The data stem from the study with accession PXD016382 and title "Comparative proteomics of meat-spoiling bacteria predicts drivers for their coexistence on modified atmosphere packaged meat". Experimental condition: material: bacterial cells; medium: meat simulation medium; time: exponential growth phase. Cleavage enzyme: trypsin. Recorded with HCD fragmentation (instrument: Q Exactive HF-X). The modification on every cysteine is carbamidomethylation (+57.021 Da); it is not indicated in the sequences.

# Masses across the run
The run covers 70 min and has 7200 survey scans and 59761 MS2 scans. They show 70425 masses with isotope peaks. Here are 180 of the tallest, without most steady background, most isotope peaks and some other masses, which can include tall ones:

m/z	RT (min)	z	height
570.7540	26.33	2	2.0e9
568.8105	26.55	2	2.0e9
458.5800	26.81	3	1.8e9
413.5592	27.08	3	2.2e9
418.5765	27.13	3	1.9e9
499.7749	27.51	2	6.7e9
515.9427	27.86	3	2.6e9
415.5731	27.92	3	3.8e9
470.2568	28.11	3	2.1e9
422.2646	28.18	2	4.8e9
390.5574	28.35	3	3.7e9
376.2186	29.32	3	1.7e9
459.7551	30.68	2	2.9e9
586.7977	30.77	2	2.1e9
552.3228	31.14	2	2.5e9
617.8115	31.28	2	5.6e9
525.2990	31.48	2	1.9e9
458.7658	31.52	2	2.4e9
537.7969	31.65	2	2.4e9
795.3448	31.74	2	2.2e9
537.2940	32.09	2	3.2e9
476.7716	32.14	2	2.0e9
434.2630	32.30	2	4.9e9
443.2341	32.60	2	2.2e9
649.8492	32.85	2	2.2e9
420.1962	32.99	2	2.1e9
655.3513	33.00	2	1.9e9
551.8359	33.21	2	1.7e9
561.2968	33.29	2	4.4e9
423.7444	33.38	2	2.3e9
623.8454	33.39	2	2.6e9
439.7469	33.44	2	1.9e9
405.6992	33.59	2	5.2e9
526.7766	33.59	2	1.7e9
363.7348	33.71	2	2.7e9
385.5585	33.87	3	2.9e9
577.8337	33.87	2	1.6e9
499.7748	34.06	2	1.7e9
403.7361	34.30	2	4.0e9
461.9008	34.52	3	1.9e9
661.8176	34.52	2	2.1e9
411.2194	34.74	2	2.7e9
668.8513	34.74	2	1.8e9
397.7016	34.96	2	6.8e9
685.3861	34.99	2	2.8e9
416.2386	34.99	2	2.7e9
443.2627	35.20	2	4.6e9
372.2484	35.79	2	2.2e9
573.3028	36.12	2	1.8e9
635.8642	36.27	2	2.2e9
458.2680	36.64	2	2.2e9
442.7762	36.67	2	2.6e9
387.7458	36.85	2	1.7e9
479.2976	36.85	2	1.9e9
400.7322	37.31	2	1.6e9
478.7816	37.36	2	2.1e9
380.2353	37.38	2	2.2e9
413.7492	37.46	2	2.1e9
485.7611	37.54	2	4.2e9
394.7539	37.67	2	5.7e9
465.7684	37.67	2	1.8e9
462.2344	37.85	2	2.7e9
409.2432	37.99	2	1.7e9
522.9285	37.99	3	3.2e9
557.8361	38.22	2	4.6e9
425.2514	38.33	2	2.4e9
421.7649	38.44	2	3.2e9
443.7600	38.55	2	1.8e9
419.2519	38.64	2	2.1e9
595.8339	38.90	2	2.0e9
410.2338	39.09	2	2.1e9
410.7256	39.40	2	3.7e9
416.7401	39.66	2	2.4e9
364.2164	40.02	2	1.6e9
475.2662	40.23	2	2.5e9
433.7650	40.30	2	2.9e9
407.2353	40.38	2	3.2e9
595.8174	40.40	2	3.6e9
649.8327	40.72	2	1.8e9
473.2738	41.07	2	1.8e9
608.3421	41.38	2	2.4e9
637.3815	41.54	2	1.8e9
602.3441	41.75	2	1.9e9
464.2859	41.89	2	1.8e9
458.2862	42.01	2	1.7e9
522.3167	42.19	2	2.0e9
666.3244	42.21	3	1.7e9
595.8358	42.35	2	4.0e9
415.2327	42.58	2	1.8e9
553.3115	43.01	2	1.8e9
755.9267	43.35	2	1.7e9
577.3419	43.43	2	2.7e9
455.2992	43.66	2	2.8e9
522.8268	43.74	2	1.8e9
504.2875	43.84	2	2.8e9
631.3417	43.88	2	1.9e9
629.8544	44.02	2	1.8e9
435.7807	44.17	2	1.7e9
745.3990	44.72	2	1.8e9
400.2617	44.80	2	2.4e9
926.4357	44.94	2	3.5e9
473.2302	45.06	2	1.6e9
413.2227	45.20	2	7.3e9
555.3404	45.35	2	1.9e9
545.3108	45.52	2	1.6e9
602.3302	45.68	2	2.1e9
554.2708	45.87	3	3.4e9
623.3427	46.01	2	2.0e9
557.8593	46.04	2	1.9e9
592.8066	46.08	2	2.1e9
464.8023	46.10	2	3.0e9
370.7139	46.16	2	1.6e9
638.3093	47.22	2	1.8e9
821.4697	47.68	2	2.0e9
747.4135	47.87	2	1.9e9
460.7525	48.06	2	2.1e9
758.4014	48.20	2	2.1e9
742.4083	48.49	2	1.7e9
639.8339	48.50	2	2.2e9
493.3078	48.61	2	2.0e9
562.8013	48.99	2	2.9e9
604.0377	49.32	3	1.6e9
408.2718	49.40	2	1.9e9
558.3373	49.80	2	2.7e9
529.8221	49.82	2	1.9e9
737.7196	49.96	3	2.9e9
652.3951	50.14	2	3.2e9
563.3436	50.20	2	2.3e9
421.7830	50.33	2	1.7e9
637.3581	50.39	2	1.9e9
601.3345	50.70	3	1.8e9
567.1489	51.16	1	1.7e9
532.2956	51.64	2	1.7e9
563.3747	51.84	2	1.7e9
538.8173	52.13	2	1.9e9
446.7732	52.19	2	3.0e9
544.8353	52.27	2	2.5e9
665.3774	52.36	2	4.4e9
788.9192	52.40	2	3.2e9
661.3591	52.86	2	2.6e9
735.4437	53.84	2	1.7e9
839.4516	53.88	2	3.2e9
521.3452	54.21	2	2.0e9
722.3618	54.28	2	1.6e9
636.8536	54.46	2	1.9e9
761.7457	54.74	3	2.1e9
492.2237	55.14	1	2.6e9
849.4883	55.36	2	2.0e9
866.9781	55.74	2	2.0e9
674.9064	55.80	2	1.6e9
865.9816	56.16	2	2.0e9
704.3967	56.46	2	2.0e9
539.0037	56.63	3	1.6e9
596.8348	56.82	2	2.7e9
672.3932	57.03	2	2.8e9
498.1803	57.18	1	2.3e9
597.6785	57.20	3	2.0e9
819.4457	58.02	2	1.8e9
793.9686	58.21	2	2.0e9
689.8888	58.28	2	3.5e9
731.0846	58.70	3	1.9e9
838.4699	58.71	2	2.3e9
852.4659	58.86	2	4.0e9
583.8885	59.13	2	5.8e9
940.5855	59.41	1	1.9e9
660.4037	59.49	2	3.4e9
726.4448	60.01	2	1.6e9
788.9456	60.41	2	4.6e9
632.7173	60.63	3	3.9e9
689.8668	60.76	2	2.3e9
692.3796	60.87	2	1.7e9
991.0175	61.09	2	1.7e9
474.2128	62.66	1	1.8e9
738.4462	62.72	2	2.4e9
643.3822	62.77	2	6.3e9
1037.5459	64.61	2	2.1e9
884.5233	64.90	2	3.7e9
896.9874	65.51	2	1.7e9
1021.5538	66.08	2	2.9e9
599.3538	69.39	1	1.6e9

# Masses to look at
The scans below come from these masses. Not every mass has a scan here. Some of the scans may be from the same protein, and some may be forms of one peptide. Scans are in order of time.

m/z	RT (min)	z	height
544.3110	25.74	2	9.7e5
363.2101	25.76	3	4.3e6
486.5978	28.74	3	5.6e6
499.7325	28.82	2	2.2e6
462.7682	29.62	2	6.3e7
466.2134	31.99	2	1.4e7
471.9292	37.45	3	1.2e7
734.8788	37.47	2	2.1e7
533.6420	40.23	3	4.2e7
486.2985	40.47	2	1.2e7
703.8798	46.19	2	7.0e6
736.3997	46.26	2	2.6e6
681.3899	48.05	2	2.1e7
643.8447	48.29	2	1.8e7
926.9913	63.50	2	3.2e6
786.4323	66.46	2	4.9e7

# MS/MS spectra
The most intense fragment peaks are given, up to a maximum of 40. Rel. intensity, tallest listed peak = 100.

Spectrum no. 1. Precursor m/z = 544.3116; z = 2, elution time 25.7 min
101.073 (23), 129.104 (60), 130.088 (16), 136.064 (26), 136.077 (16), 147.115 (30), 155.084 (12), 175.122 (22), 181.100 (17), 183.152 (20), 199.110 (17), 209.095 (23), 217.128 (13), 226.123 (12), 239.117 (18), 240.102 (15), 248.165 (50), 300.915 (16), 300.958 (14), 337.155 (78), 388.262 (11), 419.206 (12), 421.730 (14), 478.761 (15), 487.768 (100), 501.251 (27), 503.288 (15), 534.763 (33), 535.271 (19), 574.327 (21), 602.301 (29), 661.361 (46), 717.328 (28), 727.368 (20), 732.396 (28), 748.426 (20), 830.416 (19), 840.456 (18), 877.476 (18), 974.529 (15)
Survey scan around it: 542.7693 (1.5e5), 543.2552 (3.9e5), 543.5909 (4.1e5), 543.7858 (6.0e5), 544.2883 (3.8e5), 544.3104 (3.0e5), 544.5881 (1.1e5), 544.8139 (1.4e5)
Proposed peptides:
* LPETGKVDTK (prob. 99%)
Protein: Peptidase S41 (CNY62_11025, A0A291KJA8)
Interpreted peaks: y1-H2O at 129.104 | y1-NH3 at 130.088 | y1 at 147.115 | a2 at 183.152 | y2 at 248.165 | y9-H2O^2 at 478.761 | y9^2 at 487.768 | y7 at 748.426 | b8 at 840.456 | y8 at 877.476 | y9 at 974.529
Likely interfering peptide: QQIDTPNDR/2 at m/z 543.77, with y1 at 175.122 | y4 at 501.251 | y5 at 602.301 | y6 at 717.328 | y7 at 830.416

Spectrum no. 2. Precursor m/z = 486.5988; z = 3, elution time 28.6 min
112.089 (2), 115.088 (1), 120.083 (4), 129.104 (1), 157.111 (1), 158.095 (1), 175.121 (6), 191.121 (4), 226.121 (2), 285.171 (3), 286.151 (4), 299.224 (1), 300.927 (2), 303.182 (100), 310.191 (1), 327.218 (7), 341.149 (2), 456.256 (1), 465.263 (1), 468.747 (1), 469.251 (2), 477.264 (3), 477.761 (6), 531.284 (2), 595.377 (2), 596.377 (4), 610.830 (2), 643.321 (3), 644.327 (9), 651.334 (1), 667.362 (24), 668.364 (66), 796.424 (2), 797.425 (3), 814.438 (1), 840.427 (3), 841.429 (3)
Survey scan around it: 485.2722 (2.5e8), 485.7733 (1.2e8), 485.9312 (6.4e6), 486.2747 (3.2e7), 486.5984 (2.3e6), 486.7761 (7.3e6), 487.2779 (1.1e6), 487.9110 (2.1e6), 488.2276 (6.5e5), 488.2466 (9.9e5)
Proposed peptides:
* AFQAEHKLPETGK at M+2 (prob. 60%)
* something unlisted (prob. 40%)
Protein: Peptidase S41 (CNY62_11025, A0A291KJA8), if the peptide is right
Interpreted peaks: immonium F at 120.083 | y1-H2O at 129.104 | a2 at 191.121 | y5 at 531.284

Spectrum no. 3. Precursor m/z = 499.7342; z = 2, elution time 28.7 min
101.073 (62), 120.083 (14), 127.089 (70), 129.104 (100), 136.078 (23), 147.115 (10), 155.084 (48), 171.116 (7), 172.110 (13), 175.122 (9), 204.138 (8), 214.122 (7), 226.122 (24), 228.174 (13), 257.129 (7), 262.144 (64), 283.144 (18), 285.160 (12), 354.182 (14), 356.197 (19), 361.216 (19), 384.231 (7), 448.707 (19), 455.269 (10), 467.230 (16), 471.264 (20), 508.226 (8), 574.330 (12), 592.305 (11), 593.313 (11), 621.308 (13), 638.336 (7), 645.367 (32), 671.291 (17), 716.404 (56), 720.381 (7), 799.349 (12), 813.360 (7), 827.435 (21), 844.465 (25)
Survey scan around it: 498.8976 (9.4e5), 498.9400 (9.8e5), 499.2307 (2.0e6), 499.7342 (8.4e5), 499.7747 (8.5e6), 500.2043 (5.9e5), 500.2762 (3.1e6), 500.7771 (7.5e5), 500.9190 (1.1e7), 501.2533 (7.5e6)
Proposed peptides:
* TPQYMSDR at M+1 (prob. 90%)
Protein: 2-dehydro-3-deoxy-phosphogluconate aldolase (dgaF, A0A1D2LSL6)
Interpreted peaks: immonium Q at 101.073 | immonium Y at 136.078 | a2 at 171.116 | y1 at 175.122 | y7^2 at 448.707 | y4 at 508.226 | y5 at 671.291 | y6 at 799.349

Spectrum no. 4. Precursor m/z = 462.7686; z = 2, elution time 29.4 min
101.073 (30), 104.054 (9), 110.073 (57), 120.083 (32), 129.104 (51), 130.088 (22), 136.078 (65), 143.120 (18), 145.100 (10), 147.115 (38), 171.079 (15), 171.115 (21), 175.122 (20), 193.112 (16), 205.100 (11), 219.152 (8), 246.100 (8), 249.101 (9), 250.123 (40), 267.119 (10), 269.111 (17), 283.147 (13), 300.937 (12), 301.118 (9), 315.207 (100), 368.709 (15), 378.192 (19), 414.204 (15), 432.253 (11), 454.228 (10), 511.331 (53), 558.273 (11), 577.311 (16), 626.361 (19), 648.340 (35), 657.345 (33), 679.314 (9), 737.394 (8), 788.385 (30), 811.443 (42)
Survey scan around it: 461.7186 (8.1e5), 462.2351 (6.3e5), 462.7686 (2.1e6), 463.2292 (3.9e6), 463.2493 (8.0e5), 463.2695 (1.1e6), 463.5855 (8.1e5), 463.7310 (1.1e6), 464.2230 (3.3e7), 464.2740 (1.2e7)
Proposed peptides:
* LGQDPVPAK (prob. 99%)
Protein: DNA protection during starvation protein (dps, A0A2X0QGW3)
Interpreted peaks: immonium Q at 101.073 | y1-H2O at 129.104 | y1-NH3 at 130.088 | a2 at 143.120 | y1 at 147.115 | b2 at 171.115 | internal GQD at 301.118 | y3 at 315.207 | y7-H2O^2 at 368.709 | b4 at 414.204 | y5 at 511.331 | y6 at 626.361 | y7-NH3 at 737.394 | y8 at 811.443

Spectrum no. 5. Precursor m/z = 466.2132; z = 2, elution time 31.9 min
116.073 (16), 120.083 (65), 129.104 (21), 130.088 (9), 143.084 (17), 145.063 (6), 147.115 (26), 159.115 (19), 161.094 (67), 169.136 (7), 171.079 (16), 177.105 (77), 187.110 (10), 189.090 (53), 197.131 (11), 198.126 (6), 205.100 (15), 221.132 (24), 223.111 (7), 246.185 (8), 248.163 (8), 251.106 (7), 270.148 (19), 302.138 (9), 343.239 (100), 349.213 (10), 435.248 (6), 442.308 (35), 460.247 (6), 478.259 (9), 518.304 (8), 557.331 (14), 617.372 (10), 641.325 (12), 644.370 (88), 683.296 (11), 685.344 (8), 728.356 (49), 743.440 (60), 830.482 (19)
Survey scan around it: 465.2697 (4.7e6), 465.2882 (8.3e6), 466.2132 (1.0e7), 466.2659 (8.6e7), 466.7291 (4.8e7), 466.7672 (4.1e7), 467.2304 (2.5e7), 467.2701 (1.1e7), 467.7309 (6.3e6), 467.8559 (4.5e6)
Proposed peptides:
* TFDYEEK (prob. 90%)
Protein: Membrane protein FxsA (BTBSAS_10202, A0A1D2JZX8)
Interpreted peaks: immonium F at 120.083 | y1-NH3 at 130.088 | y1 at 147.115 | a2 at 221.132 | y5 at 683.296

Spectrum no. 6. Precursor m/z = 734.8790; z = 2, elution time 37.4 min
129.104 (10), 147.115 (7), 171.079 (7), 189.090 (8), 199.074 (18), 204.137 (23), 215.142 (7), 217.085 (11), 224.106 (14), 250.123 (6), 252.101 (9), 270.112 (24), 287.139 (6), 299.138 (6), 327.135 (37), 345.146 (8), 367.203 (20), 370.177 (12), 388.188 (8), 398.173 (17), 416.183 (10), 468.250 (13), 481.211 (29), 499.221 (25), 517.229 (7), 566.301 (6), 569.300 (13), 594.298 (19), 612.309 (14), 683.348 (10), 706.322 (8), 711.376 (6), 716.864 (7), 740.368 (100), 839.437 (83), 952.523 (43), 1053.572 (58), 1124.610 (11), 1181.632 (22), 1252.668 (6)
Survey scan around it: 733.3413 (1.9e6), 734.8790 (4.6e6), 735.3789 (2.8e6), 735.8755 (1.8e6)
Proposed peptides:
* ESAGATLVGNTTYGK (prob. 99%)
Protein: Peptidase S41 (CNY62_11025, A0A291KJA8)
Interpreted peaks: y1-H2O at 129.104 | y1 at 147.115 | a2 at 189.090 | b2-H2O at 199.074 | y2 at 204.137 | internal TL at 215.142 | b2 at 217.085 | b3-H2O at 270.112 | internal SAGA at 287.139 | b4-H2O at 327.135 | b4 at 345.146 | y3 at 367.203 | a5 at 388.188 | b5-H2O at 398.173 | b5 at 416.183 | y4 at 468.250 | b6-H2O at 499.221 | b6 at 517.229 | y5 at 569.300 | b7-H2O at 612.309 | y6 at 683.348 | b8-H2O at 711.376 | y7 at 740.368 | y8 at 839.437 | y9 at 952.523 | y10 at 1053.572 | y11 at 1124.610 | y12 at 1181.632 | y13 at 1252.668

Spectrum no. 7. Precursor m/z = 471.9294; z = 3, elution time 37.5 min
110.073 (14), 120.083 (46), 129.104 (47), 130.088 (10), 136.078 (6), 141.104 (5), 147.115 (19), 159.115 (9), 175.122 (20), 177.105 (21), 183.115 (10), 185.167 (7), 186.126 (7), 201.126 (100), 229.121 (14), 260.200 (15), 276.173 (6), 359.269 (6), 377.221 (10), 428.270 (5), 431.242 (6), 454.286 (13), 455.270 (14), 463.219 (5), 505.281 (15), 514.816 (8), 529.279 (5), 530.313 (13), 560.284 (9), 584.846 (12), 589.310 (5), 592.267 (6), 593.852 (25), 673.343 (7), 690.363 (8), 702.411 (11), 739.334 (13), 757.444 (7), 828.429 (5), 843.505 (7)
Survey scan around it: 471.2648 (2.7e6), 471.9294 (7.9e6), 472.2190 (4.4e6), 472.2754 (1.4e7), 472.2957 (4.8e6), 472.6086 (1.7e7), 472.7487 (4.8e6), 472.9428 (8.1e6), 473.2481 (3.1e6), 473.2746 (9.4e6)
Proposed peptides:
* FKVTTFGQQTTR (prob. 90%)
Protein: Membrane protein FxsA (BTBSAS_10202, A0A1D2JZX8)
Interpreted peaks: immonium F at 120.083 | y1 at 175.122 | b2 at 276.173 | y3 at 377.221 | y4 at 505.281 | y6-NH3 at 673.343 | y6 at 690.363

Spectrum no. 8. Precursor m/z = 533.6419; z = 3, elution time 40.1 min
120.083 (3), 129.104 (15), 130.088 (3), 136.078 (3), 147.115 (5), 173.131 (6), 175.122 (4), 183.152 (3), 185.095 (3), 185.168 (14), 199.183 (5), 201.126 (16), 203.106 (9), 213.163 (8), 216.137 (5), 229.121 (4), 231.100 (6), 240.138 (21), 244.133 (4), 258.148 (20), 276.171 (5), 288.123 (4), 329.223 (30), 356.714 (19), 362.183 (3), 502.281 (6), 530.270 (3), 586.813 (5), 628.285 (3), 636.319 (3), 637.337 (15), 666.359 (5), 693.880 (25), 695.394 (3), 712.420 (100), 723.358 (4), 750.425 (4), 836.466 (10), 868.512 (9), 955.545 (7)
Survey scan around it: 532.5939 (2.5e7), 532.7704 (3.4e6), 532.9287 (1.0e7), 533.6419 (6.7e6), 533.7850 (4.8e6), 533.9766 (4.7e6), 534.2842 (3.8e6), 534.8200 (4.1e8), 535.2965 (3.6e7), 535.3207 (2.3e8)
Proposed peptides:
* VLLTIQRPGESETR (prob. 99%)
Protein: Peptidase S41 (CNY62_11025, A0A291KJA8)
Interpreted peaks: y1 at 175.122 | a2 at 185.168 | b2 at 213.163 | y2 at 276.171 | y9^2 at 530.270 | y10^2 at 586.813 | y11^2 at 637.337 | y12^2 at 693.880 | y13^2 at 750.425

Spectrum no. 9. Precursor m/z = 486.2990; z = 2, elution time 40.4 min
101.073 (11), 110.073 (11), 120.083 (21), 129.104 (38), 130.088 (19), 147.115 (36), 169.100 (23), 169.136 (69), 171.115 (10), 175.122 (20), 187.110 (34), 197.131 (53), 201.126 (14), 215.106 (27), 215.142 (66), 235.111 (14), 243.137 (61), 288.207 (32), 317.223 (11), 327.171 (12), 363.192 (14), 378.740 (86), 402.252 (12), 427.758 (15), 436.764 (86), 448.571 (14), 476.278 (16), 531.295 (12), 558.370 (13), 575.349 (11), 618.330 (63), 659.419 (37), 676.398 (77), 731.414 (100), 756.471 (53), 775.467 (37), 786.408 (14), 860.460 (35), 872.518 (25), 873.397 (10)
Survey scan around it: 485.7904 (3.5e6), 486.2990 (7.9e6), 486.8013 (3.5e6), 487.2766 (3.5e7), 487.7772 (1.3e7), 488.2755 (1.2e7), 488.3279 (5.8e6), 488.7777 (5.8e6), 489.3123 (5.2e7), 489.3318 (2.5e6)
Proposed peptides:
* VPVTVLTDK (prob. 99%)
Protein: Peptidase S41 (CNY62_11025, A0A291KJA8)
Interpreted peaks: y1-H2O at 129.104 | y1-NH3 at 130.088 | y1 at 147.115 | a2 at 169.136 | b2 at 197.131 | y3 at 363.192 | y8-H2O^2 at 427.758 | y8^2 at 436.764 | y4 at 476.278 | y5 at 575.349 | y6 at 676.398 | y7 at 775.467 | y8 at 872.518
Likely interfering peptide: VDPTQIGIK/2 at m/z 485.79, with b2 at 215.106 | y3 at 317.223 | y5 at 558.370 | y6 at 659.419 | y7 at 756.471

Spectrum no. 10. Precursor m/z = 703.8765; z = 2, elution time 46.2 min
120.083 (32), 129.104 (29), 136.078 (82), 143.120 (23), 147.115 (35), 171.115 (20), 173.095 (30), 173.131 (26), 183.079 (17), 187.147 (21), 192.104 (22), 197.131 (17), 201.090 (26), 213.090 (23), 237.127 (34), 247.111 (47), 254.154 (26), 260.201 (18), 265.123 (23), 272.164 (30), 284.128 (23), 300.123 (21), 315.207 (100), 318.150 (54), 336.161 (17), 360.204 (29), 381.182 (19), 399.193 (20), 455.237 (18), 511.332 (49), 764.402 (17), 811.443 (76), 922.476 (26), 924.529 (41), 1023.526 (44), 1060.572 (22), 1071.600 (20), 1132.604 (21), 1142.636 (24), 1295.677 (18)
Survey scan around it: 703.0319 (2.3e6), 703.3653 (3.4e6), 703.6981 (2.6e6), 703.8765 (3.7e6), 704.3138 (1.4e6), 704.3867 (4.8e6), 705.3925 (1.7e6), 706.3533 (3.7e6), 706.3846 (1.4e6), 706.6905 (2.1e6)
Compared with scan 4, this peptide measures about 482.22 Da heavier. Shared peaks include that scan's y1, y3, y5 and y8.
Proposed peptides:
* YTAFLGQDPVPAK (prob. 99%)
Protein: DNA protection during starvation protein (dps, A0A2X0QGW3)
Interpreted peaks: immonium F at 120.083 | y1-H2O at 129.104 | immonium Y at 136.078 | internal LG-CO at 143.120 | y1 at 147.115 | internal LG at 171.115 | internal TA at 173.095 | internal PV at 197.131 | internal DP at 213.090 | a2 at 237.127 | b2-H2O at 247.111 | b2 at 265.123 | y3 at 315.207 | b3-H2O at 318.150 | b3 at 336.161 | y5 at 511.332 | y8 at 811.443 | y9 at 924.529 | y10 at 1071.600 | y11 at 1142.636

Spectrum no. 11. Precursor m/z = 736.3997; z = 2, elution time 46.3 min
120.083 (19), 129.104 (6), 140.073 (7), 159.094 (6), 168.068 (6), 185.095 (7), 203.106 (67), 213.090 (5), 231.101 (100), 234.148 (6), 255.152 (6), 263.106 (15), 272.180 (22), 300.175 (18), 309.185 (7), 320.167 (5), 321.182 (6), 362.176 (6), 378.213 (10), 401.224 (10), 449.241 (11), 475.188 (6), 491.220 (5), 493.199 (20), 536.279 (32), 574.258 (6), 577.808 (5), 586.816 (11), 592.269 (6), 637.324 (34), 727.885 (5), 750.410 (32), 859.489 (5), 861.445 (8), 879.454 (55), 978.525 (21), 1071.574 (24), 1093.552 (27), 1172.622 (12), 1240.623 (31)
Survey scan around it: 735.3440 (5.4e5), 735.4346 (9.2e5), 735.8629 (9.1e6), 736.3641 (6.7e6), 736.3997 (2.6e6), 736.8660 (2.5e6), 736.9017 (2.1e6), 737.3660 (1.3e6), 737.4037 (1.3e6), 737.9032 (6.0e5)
Proposed peptides:
* WLTPDGNWINKK (prob. 90%)
Protein: Peptidase S41 (CNY62_11025, A0A291KJA8)
Interpreted peaks: y1-H2O at 129.104 | immonium W at 159.094 | a2 at 272.180 | b2 at 300.175 | b3 at 401.224 | y10-H2O^2 at 577.808 | y10^2 at 586.816 | precursor-NH3^2 at 727.885 | y7 at 859.489 | y9 at 1071.574 | y10 at 1172.622
Likely interfering peptide: TEFDVELTSAGSSK/2 at m/z 735.86, with b2 at 231.101 | y2 at 234.148 | y3 at 321.182 | y5 at 449.241 | b4 at 493.199 | y6 at 536.279 | b5 at 592.269 | y7 at 637.324 | y8 at 750.410 | y9 at 879.454 | y10 at 978.525 | y11 at 1093.552 | y12 at 1240.623

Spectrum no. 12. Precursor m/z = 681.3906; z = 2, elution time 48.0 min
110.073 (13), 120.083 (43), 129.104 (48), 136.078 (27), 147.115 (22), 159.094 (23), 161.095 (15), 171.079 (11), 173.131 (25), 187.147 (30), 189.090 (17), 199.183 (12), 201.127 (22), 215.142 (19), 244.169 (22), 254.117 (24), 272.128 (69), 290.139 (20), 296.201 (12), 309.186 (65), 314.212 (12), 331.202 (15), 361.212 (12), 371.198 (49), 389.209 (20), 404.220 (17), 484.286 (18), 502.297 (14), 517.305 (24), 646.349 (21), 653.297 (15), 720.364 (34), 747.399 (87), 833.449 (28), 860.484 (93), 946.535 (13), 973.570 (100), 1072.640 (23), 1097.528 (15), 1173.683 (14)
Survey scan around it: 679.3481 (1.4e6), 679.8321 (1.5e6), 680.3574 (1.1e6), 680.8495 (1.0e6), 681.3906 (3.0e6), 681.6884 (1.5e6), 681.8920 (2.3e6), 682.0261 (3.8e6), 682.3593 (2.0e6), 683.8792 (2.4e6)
Proposed peptides:
* TSTVLITELQEK (prob. 99%)
Protein: Peptidase S41 (CNY62_11025, A0A291KJA8)
Interpreted peaks: y1-H2O at 129.104 | y1 at 147.115 | a2 at 161.095 | b2-H2O at 171.079 | internal TV-CO at 173.131 | internal IT-CO at 187.147 | b2 at 189.090 | internal TV at 201.127 | internal IT at 215.142 | b3-H2O at 272.128 | b3 at 290.139 | internal TVL-H2O at 296.201 | internal TVL at 314.212 | a4 at 361.212 | b4-H2O at 371.198 | b4 at 389.209 | y3 at 404.220 | b5-H2O at 484.286 | b5 at 502.297 | y4 at 517.305 | y5 at 646.349 | y6 at 747.399 | y7 at 860.484 | y8 at 973.570 | y9 at 1072.640 | y10 at 1173.683

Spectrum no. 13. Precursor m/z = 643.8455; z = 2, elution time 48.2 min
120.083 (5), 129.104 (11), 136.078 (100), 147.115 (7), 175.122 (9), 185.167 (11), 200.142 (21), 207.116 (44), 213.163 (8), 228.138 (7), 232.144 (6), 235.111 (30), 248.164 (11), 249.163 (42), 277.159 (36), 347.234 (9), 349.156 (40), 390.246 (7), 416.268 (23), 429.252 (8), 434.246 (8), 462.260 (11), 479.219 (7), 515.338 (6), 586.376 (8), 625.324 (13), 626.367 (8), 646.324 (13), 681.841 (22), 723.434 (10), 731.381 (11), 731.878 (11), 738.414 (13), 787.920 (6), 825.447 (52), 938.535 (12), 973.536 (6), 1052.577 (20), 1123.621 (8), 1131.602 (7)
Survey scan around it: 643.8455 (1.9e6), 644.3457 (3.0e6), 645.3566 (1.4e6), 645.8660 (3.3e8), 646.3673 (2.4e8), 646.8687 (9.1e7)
Proposed peptides:
* YANISLYDVTK (prob. 99%)
Protein: Peptidase S41 (CNY62_11025, A0A291KJA8)
Interpreted peaks: y1-H2O at 129.104 | immonium Y at 136.078 | y1 at 147.115 | internal NI-CO at 200.142 | a2 at 207.116 | internal NI at 228.138 | b2 at 235.111 | y2 at 248.164 | internal LY-CO at 249.163 | internal LY at 277.159 | y3 at 347.234 | b3 at 349.156 | y4 at 462.260 | internal SLYD at 479.219 | y5 at 625.324 | y6 at 738.414 | y7 at 825.447 | y8 at 938.535 | y9 at 1052.577 | y10 at 1123.621

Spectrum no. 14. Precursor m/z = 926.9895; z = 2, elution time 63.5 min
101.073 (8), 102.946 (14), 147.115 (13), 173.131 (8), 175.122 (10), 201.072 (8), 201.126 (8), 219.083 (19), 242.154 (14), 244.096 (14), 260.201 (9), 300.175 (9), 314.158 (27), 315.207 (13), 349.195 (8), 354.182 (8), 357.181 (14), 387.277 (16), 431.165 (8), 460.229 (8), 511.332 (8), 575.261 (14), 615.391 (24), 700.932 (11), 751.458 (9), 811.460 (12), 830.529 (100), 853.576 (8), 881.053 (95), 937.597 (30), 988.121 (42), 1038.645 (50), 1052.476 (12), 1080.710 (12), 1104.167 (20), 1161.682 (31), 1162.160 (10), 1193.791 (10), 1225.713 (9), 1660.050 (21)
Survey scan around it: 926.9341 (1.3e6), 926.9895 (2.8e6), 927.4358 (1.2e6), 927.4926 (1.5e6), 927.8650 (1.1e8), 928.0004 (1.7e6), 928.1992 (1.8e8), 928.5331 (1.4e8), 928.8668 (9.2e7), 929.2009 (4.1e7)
Proposed peptides: no confident match

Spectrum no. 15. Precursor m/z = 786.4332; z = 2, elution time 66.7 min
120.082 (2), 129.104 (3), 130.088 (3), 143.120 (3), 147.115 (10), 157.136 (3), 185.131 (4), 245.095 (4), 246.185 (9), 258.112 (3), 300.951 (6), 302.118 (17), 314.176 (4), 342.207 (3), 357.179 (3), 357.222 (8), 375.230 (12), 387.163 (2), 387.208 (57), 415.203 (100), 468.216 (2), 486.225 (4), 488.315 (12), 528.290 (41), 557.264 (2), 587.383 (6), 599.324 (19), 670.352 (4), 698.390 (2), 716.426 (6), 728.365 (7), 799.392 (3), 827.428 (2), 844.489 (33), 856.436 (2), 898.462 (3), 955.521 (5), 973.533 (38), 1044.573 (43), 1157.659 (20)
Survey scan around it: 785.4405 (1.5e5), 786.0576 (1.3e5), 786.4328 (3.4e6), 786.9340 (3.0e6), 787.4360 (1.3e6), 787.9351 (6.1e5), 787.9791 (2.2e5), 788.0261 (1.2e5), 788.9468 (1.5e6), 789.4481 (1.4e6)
Proposed peptides: no reliable match

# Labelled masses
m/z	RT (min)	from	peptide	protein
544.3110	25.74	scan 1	LPETGKVDTK	Peptidase S41 (A0A291KJA8)
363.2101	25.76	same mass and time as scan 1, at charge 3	LPETGKVDTK	Peptidase S41 (A0A291KJA8)
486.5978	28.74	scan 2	AFQAEHKLPETGK at M+2 (uncertain)	Peptidase S41 (A0A291KJA8), if the peptide is right
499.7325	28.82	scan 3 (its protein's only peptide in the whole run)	TPQYMSDR at M+1	dgaF (rests on one peptide)
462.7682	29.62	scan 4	LGQDPVPAK	dps
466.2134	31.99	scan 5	TFDYEEK	Membrane protein FxsA (A0A1D2JZX8)
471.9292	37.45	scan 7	FKVTTFGQQTTR	Membrane protein FxsA (A0A1D2JZX8)
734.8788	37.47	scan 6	ESAGATLVGNTTYGK	Peptidase S41 (A0A291KJA8)
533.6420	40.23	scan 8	VLLTIQRPGESETR	Peptidase S41 (A0A291KJA8)
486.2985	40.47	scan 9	VPVTVLTDK	Peptidase S41 (A0A291KJA8)
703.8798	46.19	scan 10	YTAFLGQDPVPAK	dps
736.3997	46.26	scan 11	WLTPDGNWINKK	Peptidase S41 (A0A291KJA8)
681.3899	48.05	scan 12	TSTVLITELQEK	Peptidase S41 (A0A291KJA8)
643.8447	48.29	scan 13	YANISLYDVTK	Peptidase S41 (A0A291KJA8)
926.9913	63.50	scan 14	unknown	-
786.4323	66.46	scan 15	unknown	-

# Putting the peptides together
- Scans 1, 6, 8, 9, 11, 12 and 13: 7 peptides of Peptidase S41 (CNY62_11025, A0A291KJA8). These scans cover residues 151-164, 274-282, 297-311, 333-344, 357-367 and 416-437 of its 458 residues. Scan 2 may belong here too.
- Scans 4 and 10: 2 peptides of DNA protection during starvation protein (dps, A0A2X0QGW3). These scans cover residues 146-158 of its 159 residues.
- Scans 5 and 7: 2 peptides of Membrane protein FxsA (BTBSAS_10202, A0A1D2JZX8). These scans cover residues 122-133 and 137-143 of its 143 residues.